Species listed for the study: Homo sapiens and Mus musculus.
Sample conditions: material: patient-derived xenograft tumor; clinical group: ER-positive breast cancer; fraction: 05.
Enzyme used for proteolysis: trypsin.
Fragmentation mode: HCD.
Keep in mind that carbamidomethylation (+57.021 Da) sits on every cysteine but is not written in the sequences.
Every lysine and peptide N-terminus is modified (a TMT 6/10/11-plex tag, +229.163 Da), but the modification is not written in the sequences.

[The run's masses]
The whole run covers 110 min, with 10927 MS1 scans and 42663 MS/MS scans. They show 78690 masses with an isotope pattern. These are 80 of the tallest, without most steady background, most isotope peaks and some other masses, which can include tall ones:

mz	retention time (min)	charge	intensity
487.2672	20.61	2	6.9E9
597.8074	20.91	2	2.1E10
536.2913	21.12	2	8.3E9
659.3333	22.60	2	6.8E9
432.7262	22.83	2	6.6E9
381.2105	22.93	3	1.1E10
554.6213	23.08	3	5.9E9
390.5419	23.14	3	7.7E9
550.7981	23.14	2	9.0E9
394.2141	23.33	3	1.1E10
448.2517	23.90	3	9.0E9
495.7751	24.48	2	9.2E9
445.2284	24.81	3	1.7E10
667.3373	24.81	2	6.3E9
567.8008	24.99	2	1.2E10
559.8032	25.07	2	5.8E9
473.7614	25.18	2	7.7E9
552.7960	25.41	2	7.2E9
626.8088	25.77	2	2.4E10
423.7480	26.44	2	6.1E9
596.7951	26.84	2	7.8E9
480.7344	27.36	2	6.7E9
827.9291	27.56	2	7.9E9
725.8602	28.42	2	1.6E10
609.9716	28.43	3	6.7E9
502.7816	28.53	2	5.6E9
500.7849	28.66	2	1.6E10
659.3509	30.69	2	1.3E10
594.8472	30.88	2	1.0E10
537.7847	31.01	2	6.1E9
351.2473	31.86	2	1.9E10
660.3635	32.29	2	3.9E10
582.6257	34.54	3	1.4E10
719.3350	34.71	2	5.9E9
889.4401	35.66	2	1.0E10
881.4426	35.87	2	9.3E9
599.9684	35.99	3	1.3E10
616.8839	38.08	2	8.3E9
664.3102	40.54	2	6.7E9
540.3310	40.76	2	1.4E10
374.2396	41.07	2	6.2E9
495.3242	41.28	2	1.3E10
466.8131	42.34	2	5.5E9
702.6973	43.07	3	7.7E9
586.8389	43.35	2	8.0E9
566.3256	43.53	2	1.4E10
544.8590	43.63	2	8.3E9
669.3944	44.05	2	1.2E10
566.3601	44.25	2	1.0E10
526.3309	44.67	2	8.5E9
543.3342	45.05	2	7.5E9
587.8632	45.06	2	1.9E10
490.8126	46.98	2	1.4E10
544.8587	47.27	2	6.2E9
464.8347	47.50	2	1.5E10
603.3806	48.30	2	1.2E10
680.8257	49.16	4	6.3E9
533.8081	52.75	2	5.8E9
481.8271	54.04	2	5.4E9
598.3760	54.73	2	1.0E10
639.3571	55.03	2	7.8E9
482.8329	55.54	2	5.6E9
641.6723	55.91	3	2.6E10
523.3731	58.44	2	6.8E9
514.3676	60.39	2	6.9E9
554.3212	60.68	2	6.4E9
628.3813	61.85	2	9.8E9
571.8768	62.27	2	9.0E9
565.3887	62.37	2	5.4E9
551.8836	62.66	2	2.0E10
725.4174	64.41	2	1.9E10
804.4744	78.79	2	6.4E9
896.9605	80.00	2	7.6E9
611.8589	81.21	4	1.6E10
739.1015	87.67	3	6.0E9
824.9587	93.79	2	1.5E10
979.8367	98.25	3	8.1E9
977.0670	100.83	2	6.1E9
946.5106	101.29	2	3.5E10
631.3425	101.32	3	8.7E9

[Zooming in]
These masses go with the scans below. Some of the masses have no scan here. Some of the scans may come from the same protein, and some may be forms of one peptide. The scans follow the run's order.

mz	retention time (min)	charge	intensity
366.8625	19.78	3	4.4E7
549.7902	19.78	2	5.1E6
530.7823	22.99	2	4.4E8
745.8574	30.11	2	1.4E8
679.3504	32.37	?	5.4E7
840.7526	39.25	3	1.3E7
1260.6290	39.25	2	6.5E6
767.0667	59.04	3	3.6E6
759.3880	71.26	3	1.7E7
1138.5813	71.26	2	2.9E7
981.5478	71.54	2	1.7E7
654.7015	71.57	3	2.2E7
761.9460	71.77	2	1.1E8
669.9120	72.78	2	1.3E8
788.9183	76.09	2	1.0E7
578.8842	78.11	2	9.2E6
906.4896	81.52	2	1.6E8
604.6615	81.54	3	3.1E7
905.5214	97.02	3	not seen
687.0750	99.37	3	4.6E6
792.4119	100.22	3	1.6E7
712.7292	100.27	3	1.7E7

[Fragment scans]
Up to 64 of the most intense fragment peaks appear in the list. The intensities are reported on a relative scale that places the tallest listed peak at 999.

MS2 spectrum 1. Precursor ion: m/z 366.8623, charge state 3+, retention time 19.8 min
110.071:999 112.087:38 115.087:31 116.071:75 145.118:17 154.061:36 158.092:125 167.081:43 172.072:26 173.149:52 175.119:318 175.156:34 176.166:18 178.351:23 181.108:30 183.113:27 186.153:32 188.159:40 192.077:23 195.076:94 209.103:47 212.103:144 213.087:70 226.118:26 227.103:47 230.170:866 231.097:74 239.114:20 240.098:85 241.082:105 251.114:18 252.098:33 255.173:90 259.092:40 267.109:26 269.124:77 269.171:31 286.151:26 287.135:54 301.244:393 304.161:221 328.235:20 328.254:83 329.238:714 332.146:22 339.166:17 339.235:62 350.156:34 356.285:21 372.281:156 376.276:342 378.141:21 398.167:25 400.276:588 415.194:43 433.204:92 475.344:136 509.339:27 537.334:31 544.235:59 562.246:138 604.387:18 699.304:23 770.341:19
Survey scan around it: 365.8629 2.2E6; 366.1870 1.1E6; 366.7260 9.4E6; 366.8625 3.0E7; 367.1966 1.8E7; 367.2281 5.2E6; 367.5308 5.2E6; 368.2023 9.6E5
Call: VAHEEER - 0.99
Fragment matches:
imm. H 110.071
imm. R-NH3 112.087
y(1)-NH3 158.092
y(1) 175.119
int AH-CO 181.108
int AH 209.103
tag ion 230.170
int EE-CO 231.097
int HE-CO 239.114
int EE-H2O 241.082
int EE 259.092
int HE 267.109
b(3) 2+ 269.171
y(2)-H2O 286.151
y(2)-NH3 287.135
a(1) 301.244
y(2) 304.161
b(1) 329.238
y(5) 2+ 350.156
a(2) 372.281
b(2) 400.276
y(3)-H2O 415.194
y(3) 433.204
a(3) 509.339
b(3) 537.334
y(4)-H2O 544.235
y(4) 562.246
y(5) 699.304
y(6) 770.341

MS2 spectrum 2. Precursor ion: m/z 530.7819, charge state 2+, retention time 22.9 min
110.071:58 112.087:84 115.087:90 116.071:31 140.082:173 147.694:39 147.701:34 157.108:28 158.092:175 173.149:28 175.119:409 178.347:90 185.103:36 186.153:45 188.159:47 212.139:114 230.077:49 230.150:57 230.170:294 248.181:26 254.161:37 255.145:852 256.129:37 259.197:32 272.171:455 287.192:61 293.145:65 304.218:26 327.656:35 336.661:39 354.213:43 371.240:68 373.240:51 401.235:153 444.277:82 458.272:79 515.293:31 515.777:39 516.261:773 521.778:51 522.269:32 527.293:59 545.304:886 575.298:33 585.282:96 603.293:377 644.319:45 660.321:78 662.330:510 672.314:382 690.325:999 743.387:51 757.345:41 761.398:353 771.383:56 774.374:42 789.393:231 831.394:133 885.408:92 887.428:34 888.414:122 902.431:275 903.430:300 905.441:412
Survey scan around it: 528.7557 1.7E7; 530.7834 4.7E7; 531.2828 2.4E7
Call: GNDSSVPR - 0.99
Fragment matches:
imm. R-NH3 112.087
y(1)-H2O 157.108
y(1)-NH3 158.092
y(1) 175.119
int ND 230.077
tag ion 230.170
y(2)-H2O 254.161
y(2)-NH3 255.145
a(1) 259.197
y(2) 272.171
b(1) 287.192
y(3)-NH3 354.213
y(3) 371.240
a(2) 373.240
b(2) 401.235
y(4) 458.272
b(3) 516.261
p-H2O 2+ 521.778
p-NH3 2+ 522.269
y(5)-H2O 527.293
y(5) 545.304
a(4) 575.298
b(4)-H2O 585.282
b(4) 603.293
a(5) 662.330
b(5)-H2O 672.314
b(5) 690.325
y(7)-NH3 757.345
a(6) 761.398
b(6)-H2O 771.383
y(7) 774.374
b(6) 789.393

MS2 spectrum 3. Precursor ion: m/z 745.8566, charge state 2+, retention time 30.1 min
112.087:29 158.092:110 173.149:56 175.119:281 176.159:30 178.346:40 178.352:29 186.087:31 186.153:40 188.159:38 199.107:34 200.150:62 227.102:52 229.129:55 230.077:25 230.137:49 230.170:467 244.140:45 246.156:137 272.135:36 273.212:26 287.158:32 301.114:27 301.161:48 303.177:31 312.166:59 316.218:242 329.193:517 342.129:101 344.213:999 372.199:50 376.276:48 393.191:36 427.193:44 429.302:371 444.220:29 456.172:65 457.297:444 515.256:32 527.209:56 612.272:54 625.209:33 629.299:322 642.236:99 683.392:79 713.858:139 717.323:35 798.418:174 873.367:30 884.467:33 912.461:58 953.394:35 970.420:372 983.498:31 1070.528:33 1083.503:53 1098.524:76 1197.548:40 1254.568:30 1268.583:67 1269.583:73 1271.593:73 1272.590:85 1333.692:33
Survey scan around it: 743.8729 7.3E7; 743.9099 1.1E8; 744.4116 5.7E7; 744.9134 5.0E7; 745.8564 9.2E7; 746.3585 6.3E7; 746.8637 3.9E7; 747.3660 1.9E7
Call: NIPEDNADM(+15.99)AR - 0.99
Fragment matches:
imm. R-NH3 112.087
y(1)-NH3 158.092
y(1) 175.119
int NA 186.087
int PE-CO 199.107
int PE 227.102
y(2)-NH3 229.129
int DN 230.077
tag ion 230.170
y(2) 246.156
int DNA 301.114
a(1) 316.218
y(3)-CH4SO 329.193
int PED 342.129
b(1) 344.213
y(3) 393.191
a(2) 429.302
y(4)-CH4SO 444.220
int PEDN 456.172
b(2) 457.297
y(5)-CH4SO 515.256
int PEDNA 527.209
y(6)-CH4SO 629.299
int PEDNAD 642.236
b(4) 683.392
p-CH4SO 2+ 713.858
b(5) 798.418
y(8)-CH4SO 873.367
a(6) 884.467
b(6) 912.461
y(9)-CH4SO 970.420
b(7) 983.498
a(8) 1070.528
y(10)-CH4SO 1083.503
b(8) 1098.524

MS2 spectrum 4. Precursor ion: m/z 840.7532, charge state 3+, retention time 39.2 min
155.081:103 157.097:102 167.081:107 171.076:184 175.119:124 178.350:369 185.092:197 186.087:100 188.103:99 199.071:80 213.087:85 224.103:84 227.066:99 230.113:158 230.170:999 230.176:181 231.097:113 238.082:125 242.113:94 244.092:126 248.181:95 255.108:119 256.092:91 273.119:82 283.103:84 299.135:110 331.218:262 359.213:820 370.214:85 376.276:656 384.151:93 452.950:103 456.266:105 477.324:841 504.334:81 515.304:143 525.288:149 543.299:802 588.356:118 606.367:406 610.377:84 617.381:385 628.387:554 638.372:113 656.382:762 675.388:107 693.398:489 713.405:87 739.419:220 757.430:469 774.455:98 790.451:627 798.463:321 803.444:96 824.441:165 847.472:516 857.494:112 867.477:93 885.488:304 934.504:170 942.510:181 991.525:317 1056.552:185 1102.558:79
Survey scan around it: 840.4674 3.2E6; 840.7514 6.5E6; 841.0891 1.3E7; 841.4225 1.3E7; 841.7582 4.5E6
Call: EPSITQGNTEDQGSGPSETK - 0.99
Fragment matches:
int GP 155.081
int PS-CO 157.097
int PS-H2O 167.081
int PS 185.092
int QG 186.087
int TE-H2O 213.087
int SGP-H2O 224.103
int TQ 230.113
tag ion 230.170
int TE 231.097
int SGP 242.113
int DQ 244.092
int GNT-H2O 255.108
int GNT 273.119
int GSGP 299.135
a(1) 331.218
b(1) 359.213
y(1) 376.276
b(2) 456.266
y(2) 477.324
a(3) 515.304
b(3)-H2O 525.288
b(3) 543.299
y(3)-H2O 588.356
y(3) 606.367
a(4) 628.387
b(4)-H2O 638.372
b(4) 656.382
y(4)-H2O 675.388
y(4) 693.398
b(5)-H2O 739.419
b(5) 757.430
y(5) 790.451
y(6) 847.472
a(6) 857.494
b(6)-H2O 867.477
b(6) 885.488
y(7) 934.504
b(7) 942.510
y(8) 991.525
b(8) 1056.552
y(9)-NH3 1102.558

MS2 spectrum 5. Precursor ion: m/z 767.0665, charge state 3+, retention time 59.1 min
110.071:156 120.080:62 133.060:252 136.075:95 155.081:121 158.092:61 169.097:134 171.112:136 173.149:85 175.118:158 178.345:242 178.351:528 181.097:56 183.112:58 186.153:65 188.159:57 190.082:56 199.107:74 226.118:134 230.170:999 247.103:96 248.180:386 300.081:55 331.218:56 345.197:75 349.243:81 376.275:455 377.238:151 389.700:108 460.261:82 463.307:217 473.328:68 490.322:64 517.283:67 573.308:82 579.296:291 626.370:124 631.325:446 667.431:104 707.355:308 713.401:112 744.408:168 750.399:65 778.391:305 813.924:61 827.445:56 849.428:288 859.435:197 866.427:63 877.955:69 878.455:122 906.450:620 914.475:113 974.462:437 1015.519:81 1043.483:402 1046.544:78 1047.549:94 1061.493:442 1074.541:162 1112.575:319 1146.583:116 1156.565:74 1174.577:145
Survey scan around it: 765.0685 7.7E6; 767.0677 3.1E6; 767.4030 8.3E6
Call: FSDQAAGPAIPTSNSYSK - 0.99
Fragment matches:
imm. F 120.080
imm. Y 136.075
int AGP 226.118
tag ion 230.170
a(1) 349.243
y(1) 376.275
b(1) 377.238
y(2) 463.307
b(3) 579.296
y(3) 626.370
b(4) 707.355
y(4) 713.401
a(5) 750.399
b(5) 778.391
y(5) 827.445
b(6) 849.428
a(7) 878.455
b(7) 906.450
y(6) 914.475
y(7) 1015.519
a(9) 1046.544
a(9) isotope 1047.549
b(9) 1074.541
y(8) 1112.575

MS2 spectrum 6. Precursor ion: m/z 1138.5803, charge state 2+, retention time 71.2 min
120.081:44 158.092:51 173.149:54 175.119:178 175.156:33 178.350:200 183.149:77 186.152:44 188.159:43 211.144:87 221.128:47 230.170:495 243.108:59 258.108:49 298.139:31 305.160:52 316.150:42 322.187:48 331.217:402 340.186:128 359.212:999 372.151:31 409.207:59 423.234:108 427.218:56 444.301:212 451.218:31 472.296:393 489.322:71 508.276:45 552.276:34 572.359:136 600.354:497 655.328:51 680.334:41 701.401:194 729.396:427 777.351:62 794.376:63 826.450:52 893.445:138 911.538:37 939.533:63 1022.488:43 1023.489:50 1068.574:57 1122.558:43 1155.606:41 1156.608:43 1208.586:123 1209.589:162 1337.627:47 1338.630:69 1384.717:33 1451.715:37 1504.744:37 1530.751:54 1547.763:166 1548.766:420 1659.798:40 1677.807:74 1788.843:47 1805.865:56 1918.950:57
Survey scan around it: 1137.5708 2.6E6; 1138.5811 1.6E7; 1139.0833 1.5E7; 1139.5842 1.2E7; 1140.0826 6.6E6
Call: EIQEPLESVEVNQETFR - 0.99
Fragment matches:
imm. F 120.081
y(1)-NH3 158.092
y(1) 175.119
int PL-CO 183.149
int PL 211.144
tag ion 230.170
int NQ 243.108
int QE 258.108
int ESV-H2O 298.139
y(2)-NH3 305.160
int ESV 316.150
y(2) 322.187
a(1) 331.217
int EPL 340.186
b(1) 359.212
int NQE 372.151
y(3) 423.234
int PLES 427.218
a(2) 444.301
b(2) 472.296
y(4) 552.276
a(3) 572.359
b(3) 600.354
int PLESVE 655.328
y(5) 680.334
a(4) 701.401
b(4) 729.396
y(6)-NH3 777.351
y(6) 794.376
b(5) 826.450
y(7) 893.445
a(6) 911.538
b(6) 939.533
y(8) 1022.488
y(8) isotope 1023.489
b(7) 1068.574
b(8) 1155.606
b(8) isotope 1156.608
y(10) 1208.586
y(10) isotope 1209.589
y(11) 1337.627
y(11) isotope 1338.630
y(13)-NH3 1530.751
y(13) 1547.763

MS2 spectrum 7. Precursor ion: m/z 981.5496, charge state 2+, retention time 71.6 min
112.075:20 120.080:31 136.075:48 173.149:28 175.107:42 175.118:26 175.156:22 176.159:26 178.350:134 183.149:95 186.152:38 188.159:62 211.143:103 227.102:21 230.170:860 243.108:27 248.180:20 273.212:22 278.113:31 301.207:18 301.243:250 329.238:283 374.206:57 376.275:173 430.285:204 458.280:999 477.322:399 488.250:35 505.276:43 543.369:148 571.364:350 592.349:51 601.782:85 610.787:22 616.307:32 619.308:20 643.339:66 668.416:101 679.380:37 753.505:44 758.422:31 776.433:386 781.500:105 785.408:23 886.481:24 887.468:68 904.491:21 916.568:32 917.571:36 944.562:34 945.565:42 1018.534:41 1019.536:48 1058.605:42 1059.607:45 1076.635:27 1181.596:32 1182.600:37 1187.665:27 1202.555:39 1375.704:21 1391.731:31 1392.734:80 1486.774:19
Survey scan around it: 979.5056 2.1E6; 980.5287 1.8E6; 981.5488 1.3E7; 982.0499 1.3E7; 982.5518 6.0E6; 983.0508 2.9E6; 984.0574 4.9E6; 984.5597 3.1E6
Call: VELPLYNQPSDTK - 0.99
Fragment matches:
imm. Y 136.075
int LP-CO 183.149
int LP 211.143
tag ion 230.170
int NQ 243.108
int YN 278.113
a(1) 301.243
b(1) 329.238
int PLY 374.206
y(1) 376.275
a(2) 430.285
b(2) 458.280
y(2) 477.322
int PLYN 488.250
a(3) 543.369
b(3) 571.364
y(3) 592.349
int PLYNQ 616.307
b(4) 668.416
y(4) 679.380
a(5) 753.505
y(5)-H2O 758.422
y(5) 776.433
b(5) 781.500
y(6)-H2O 886.481
y(6)-NH3 887.468
y(6) 904.491
a(6) 916.568
a(6) isotope 917.571
b(6) 944.562
y(7) 1018.534
y(7) isotope 1019.536
b(7) 1058.605
b(7) isotope 1059.607
y(8) 1181.596
y(8) isotope 1182.600
y(10) 1391.731

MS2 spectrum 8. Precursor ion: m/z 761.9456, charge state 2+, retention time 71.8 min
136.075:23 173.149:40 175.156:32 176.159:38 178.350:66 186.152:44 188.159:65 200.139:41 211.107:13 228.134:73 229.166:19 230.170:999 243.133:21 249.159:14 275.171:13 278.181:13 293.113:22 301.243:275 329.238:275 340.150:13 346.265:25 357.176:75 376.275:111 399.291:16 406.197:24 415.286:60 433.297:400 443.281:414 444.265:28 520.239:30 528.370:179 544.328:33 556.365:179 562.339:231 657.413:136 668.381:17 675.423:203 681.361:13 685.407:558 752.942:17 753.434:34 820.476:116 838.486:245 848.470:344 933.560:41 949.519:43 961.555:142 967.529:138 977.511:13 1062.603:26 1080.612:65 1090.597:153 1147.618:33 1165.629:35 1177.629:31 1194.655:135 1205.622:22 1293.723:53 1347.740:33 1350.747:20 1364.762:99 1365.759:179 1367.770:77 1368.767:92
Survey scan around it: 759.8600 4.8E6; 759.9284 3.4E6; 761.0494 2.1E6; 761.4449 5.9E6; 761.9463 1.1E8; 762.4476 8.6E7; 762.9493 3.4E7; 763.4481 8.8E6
Call: VNLEYLEGK - 0.99
Fragment matches:
imm. Y 136.075
int NL-CO 200.139
int NL 228.134
tag ion 230.170
int LE 243.133
int EY 293.113
a(1) 301.243
b(1) 329.238
int NLE 357.176
y(1) 376.275
int LEY 406.197
a(2) 415.286
y(2) 433.297
b(2) 443.281
int NLEY 520.239
a(3) 528.370
y(3)-H2O 544.328
b(3) 556.365
y(3) 562.339
y(4)-H2O 657.413
b(4)-NH3 668.381
y(4) 675.423
b(4) 685.407
p-H2O 2+ 752.942
p-NH3 2+ 753.434
y(5)-H2O 820.476
y(5) 838.486
b(5) 848.470
a(6) 933.560
y(6)-H2O 949.519
b(6) 961.555
y(6) 967.529
y(7)-H2O 1062.603
y(7) 1080.612
b(7) 1090.597
b(8) 1147.618
y(8)-NH3 1177.629
y(8) 1194.655

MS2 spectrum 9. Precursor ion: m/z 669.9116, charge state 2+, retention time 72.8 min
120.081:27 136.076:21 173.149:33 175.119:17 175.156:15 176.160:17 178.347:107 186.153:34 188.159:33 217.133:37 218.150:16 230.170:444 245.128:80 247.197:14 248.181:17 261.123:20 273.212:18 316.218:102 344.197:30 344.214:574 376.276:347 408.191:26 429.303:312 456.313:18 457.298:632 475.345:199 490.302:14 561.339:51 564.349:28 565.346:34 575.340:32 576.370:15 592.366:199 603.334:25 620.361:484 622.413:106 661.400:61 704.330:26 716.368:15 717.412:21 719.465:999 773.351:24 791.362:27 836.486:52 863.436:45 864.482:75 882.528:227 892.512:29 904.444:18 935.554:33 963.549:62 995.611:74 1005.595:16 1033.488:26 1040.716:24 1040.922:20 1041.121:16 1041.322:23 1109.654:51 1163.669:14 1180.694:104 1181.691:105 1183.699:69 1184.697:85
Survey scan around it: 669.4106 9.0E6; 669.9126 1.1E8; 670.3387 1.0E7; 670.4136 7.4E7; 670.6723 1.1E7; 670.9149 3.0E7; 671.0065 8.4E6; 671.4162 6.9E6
Call: NLYPFVK - 0.99
Fragment matches:
imm. F 120.081
imm. Y 136.076
int PF-CO 217.133
tag ion 230.170
int PF 245.128
int YP 261.123
a(1) 316.218
int PFV 344.197
b(1) 344.214
y(1) 376.276
int YPF 408.191
a(2) 429.303
b(2) 457.298
y(2) 475.345
a(3) 592.366
b(3)-NH3 603.334
b(3) 620.361
y(3) 622.413
p-NH3 2+ 661.400
b(4) 717.412
y(4) 719.465
a(5) 836.486
b(5) 864.482
y(5) 882.528
a(6) 935.554
b(6) 963.549
y(6) 995.611

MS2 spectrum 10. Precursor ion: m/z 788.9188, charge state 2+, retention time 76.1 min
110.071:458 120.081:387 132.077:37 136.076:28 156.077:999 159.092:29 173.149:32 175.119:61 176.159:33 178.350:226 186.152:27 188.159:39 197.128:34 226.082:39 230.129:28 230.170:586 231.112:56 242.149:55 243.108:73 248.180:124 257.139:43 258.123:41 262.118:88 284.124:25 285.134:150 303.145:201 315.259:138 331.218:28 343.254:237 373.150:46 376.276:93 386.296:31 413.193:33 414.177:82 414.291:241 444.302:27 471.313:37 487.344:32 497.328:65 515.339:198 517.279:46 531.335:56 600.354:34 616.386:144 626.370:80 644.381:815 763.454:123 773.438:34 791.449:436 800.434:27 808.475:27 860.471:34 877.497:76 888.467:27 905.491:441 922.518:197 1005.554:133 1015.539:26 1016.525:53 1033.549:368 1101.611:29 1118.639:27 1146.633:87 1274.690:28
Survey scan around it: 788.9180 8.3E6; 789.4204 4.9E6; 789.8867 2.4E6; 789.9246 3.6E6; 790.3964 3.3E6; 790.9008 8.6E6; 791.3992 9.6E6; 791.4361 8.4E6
Call: IATEFNQLQFH - 0.99
Fragment matches:
imm. H 110.071
imm. F 120.081
y(1) 156.077
tag ion 230.170
int QL 242.149
int NQ 243.108
int FN 262.118
y(2)-H2O 285.134
y(2) 303.145
a(1) 315.259
b(1) 343.254
a(2) 386.296
y(3)-H2O 413.193
y(3)-NH3 414.177
b(2) 414.291
a(3) 487.344
b(3)-H2O 497.328
b(3) 515.339
int QLQF 517.279
a(4) 616.386
b(4)-H2O 626.370
b(4) 644.381
a(5) 763.454
b(5)-H2O 773.438
b(5) 791.449
a(6) 877.497
b(6)-NH3 888.467
b(6) 905.491
a(7) 1005.554
b(7)-H2O 1015.539
b(7)-NH3 1016.525
b(7) 1033.549
a(8) 1118.639
b(8) 1146.633
b(9) 1274.690

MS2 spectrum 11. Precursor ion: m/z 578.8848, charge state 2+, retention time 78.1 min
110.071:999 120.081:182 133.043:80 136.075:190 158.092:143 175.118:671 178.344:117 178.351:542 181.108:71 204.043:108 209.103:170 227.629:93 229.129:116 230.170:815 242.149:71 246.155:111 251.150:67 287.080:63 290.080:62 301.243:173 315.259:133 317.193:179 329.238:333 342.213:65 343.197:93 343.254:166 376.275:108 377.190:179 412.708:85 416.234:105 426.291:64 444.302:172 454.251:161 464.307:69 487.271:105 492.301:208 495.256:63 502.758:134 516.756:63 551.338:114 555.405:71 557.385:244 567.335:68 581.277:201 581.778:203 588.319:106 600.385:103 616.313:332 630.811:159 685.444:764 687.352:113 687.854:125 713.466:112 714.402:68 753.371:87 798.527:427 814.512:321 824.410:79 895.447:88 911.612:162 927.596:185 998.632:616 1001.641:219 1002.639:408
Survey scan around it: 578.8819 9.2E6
Call: LTLQILAR - 0.99
Fragment matches:
y(1)-NH3 158.092
y(1) 175.118
y(2)-NH3 229.129
tag ion 230.170
y(2) 246.155
a(1) 315.259
y(3)-NH3 342.213
int TLQ 343.197
b(1) 343.254
b(2)-H2O 426.291
b(2) 444.302
b(3) 557.385
y(5) 600.385
b(4) 685.444
y(6) 713.466
b(5) 798.527
y(7) 814.512
b(6) 911.612

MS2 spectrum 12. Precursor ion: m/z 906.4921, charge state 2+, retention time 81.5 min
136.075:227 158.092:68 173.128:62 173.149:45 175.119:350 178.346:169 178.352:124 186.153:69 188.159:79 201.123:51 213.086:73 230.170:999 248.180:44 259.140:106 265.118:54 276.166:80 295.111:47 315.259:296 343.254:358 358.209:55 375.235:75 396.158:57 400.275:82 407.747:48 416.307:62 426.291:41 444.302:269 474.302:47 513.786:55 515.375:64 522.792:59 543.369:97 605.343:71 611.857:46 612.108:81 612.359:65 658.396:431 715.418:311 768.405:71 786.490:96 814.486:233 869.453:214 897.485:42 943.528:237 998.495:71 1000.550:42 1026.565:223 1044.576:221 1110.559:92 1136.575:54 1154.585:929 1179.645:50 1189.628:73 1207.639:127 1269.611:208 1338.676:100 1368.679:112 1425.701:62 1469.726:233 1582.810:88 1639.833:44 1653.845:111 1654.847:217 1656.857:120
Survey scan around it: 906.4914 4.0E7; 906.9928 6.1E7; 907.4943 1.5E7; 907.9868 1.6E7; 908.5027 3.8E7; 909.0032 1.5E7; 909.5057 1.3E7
Call: LTVDGVETYMVVTR - 0.99
Fragment matches:
imm. Y 136.075
y(1)-NH3 158.092
int TV-CO 173.128
y(1) 175.119
int TV 201.123
tag ion 230.170
y(2)-NH3 259.140
int TY 265.118
y(2) 276.166
int YM 295.111
a(1) 315.259
b(1) 343.254
y(3)-NH3 358.209
y(3) 375.235
int TYM 396.158
a(2) 416.307
b(2)-H2O 426.291
b(2) 444.302
y(4) 474.302
a(3) 515.375
b(3) 543.369
y(5) 605.343
b(4) 658.396
b(5) 715.418
y(6) 768.405
a(6) 786.490
b(6) 814.486
y(7) 869.453
p-H2O 2+ 897.485
b(7) 943.528
y(8) 998.495
b(8)-H2O 1026.565
b(8) 1044.576
y(10)-H2O 1136.575
y(10) 1154.585
a(9) 1179.645
b(9)-H2O 1189.628
b(9) 1207.639
y(11) 1269.611
b(10) 1338.676
y(12) 1368.679
y(13) 1469.726

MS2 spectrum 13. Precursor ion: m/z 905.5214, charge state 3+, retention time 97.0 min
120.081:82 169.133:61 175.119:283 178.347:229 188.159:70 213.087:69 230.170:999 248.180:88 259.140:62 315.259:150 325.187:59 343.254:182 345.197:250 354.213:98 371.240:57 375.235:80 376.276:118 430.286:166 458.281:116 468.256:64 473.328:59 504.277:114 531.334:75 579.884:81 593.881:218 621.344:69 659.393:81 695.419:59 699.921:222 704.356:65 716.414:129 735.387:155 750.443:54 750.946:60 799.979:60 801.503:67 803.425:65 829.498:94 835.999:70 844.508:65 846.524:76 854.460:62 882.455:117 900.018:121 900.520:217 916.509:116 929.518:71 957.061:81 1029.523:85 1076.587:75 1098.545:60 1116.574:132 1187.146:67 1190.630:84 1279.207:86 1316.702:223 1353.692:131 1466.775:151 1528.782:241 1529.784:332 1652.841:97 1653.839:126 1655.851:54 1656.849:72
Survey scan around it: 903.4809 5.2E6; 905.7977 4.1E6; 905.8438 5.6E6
Call: ISTQGLKPDTVAELVAEEVTR - 0.90
Fragment matches:
y(1) 175.119
tag ion 230.170
y(2)-NH3 259.140
a(1) 315.259
b(1) 343.254
y(3) 375.235
b(2) 430.286
y(4) 504.277
b(3) 531.334
b(7) 2+ 593.881
b(4) 659.393
b(9) 2+ 699.921
y(6) 704.356
b(5) 716.414
b(10) 2+ 750.443
b(10) 2+ isotope 750.946
b(11) 2+ 799.979
a(6) 801.503
y(7) 803.425
b(6) 829.498
b(13) 2+ 900.018
b(13) 2+ isotope 900.520
y(8) 916.509
y(12) 1316.702
y(14) 1528.782
y(14) isotope 1529.784

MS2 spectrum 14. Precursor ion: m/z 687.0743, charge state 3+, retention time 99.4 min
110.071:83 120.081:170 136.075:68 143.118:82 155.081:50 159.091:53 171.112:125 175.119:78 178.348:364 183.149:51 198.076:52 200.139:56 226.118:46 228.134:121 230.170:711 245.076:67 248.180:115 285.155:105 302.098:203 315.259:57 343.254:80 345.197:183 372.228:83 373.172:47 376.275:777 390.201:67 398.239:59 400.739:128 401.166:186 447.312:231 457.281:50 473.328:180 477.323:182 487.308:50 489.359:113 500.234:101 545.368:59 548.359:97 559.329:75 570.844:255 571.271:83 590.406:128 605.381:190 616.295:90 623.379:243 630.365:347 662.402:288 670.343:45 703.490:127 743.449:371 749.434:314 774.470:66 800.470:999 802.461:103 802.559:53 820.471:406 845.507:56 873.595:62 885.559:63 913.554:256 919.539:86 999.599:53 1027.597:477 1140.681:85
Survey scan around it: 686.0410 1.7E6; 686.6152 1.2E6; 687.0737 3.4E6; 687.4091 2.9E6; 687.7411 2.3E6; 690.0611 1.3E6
Call: N(+0.98)LTALGLNLVASGGTAK - 0.99
Fragment matches:
int LG-CO 143.118
int LG 171.112
int LN-CO 200.139
int LN 228.134
tag ion 230.170
int GLN 285.155
b(1) 345.197
y(1) 376.275
int LGLN 398.239
y(2) 447.312
y(3) 548.359
b(3) 559.329
y(4) 605.381
b(4) 630.365
y(5) 662.402
b(5) 743.449
y(6) 749.434
b(6) 800.470
y(7)-H2O 802.461
y(7) 820.471
a(7) 885.559
b(7) 913.554
y(8) 919.539
a(8) 999.599
b(8) 1027.597
b(9) 1140.681

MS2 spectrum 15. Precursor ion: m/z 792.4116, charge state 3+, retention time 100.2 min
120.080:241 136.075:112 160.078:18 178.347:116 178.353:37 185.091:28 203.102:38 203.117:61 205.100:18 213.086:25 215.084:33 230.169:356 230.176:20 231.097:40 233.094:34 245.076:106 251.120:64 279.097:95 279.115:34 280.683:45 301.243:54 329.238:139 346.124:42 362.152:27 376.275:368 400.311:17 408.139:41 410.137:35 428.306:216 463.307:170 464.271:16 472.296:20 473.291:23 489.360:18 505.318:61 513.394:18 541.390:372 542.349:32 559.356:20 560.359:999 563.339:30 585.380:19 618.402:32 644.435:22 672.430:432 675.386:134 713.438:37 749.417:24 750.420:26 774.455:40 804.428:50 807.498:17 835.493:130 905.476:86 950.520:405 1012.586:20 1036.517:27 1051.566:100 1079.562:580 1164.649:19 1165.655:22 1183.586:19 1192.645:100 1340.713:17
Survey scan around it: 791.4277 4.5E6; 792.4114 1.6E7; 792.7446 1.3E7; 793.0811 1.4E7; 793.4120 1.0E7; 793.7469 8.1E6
Call: VVLMYDEIFMTEDPSK - 0.99
Fragment matches:
imm. F 120.080
imm. Y 136.075
int PS 185.091
int TE-CO 203.102
int MT-CO 205.100
int DP 213.086
int MT-H2O 215.084
tag ion 230.169
int TE 231.097
int MT 233.094
int DE 245.076
int FM-CO 251.120
int YD 279.097
int FM 279.115
y(3) 2+ 280.683
a(1) 301.243
b(1) 329.238
int TED 346.124
y(1) 376.275
a(2) 400.311
int YDE 408.139
int MYD 410.137
b(2) 428.306
y(2) 463.307
a(3) 513.394
b(3) 541.390
y(3)-H2O 542.349
y(3) 560.359
a(4) 644.435
b(4) 672.430
y(4) 675.386
y(5) 804.428
a(5) 807.498
b(5) 835.493
y(6) 905.476
b(6) 950.520
y(7) 1036.517
a(7) 1051.566
b(7) 1079.562
a(8) 1164.649
a(8) isotope 1165.655
y(8) 1183.586
b(8) 1192.645

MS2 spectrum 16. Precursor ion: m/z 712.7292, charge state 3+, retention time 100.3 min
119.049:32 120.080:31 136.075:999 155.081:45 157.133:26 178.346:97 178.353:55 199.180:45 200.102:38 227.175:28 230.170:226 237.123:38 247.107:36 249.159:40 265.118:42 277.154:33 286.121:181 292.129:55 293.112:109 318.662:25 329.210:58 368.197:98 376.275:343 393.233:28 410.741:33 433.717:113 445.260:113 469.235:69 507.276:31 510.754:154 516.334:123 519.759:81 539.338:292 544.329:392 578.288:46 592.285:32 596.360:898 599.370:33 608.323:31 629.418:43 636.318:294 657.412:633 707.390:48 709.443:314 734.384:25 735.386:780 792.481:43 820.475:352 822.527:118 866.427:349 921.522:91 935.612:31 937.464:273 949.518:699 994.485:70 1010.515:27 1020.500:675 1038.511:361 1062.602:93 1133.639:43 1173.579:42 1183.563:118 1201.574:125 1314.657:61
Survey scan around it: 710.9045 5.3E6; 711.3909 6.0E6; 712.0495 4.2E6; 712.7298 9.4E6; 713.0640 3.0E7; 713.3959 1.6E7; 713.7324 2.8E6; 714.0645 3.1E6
Call: YNEVMATYLLLGYK - 0.99
Fragment matches:
imm. Y 136.075
int LL-CO 199.180
int LL 227.175
tag ion 230.170
int TY-CO 237.123
int TY-H2O 247.107
int YL-CO 249.159
int TY 265.118
int YL 277.154
y(1) 376.275
b(1) 393.233
b(2) 507.276
y(2) 539.338
y(3) 596.360
a(3) 608.323
b(3) 636.318
a(4) 707.390
y(4) 709.443
b(4) 735.386
y(5) 822.527
b(5) 866.427
y(6) 935.612
b(6) 937.464
a(7) 1010.515
b(7)-H2O 1020.500
b(7) 1038.511
a(8) 1173.579
b(8)-H2O 1183.563
b(8) 1201.574
b(9) 1314.657

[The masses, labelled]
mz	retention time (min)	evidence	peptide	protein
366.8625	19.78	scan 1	VAHEEER	NES
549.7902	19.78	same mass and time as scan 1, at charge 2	VAHEEER	NES
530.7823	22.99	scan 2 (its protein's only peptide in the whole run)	GNDSSVPR	SCFD1 (rests on one peptide)
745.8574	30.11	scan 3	NIPEDNADM(+15.99)AR	ATIC
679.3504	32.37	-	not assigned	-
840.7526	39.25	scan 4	EPSITQGNTEDQGSGPSETK	COG2
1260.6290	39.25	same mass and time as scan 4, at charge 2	EPSITQGNTEDQGSGPSETK	COG2
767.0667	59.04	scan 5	FSDQAAGPAIPTSNSYSK	MARK2
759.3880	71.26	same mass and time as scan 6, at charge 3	EIQEPLESVEVNQETFR	NES
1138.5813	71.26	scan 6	EIQEPLESVEVNQETFR	NES
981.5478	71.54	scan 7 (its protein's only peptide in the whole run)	VELPLYNQPSDTK	NCOR1 (rests on one peptide)
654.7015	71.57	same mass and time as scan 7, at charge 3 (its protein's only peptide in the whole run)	VELPLYNQPSDTK	NCOR1 (rests on one peptide)
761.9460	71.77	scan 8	VNLEYLEGK	ARMH3
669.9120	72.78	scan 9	NLYPFVK	ATIC
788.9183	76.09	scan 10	IATEFNQLQFH	COG2
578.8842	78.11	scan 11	LTLQILAR	COG2
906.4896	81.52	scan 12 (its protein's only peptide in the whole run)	LTVDGVETYMVVTR	PIP4K2B (rests on one peptide)
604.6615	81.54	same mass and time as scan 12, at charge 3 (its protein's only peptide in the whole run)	LTVDGVETYMVVTR	PIP4K2B (rests on one peptide)
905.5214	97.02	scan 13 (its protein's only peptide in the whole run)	ISTQGLKPDTVAELVAEEVTR	SPG11 (rests on one peptide)
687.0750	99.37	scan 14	N(+0.98)LTALGLNLVASGGTAK	ATIC
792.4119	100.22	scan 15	VVLMYDEIFMTEDPSK	ARMH3
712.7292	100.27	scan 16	YNEVMATYLLLGYK	MARK2

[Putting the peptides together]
- Scans 1 and 6: 2 peptides of Nestin (NES, P48681). These scans cover residues 142-148 and 866-882 of its 1621 residues.
- Scans 3, 9 and 14: 3 peptides of Bifunctional purine biosynthesis protein ATIC (ATIC, P31939). These scans cover residues 23-39, 80-90 and 102-108 of its 592 residues.
- Scans 4, 10 and 11: 3 peptides of Conserved oligomeric Golgi complex subunit 2 (COG2, Q14746). These scans cover residues 173-183, 446-453 and 484-503 of its 738 residues.
- Scans 5 and 16: 2 peptides of Serine/threonine-protein kinase MARK2 (MARK2, Q7KZI7). These scans cover residues 351-364 and 408-425 of its 788 residues.
- Scans 8 and 15: 2 peptides of Armadillo-like helical domain-containing protein 3 (ARMH3, Q5T2E6). These scans cover residues 25-40 and 54-62 of its 689 residues.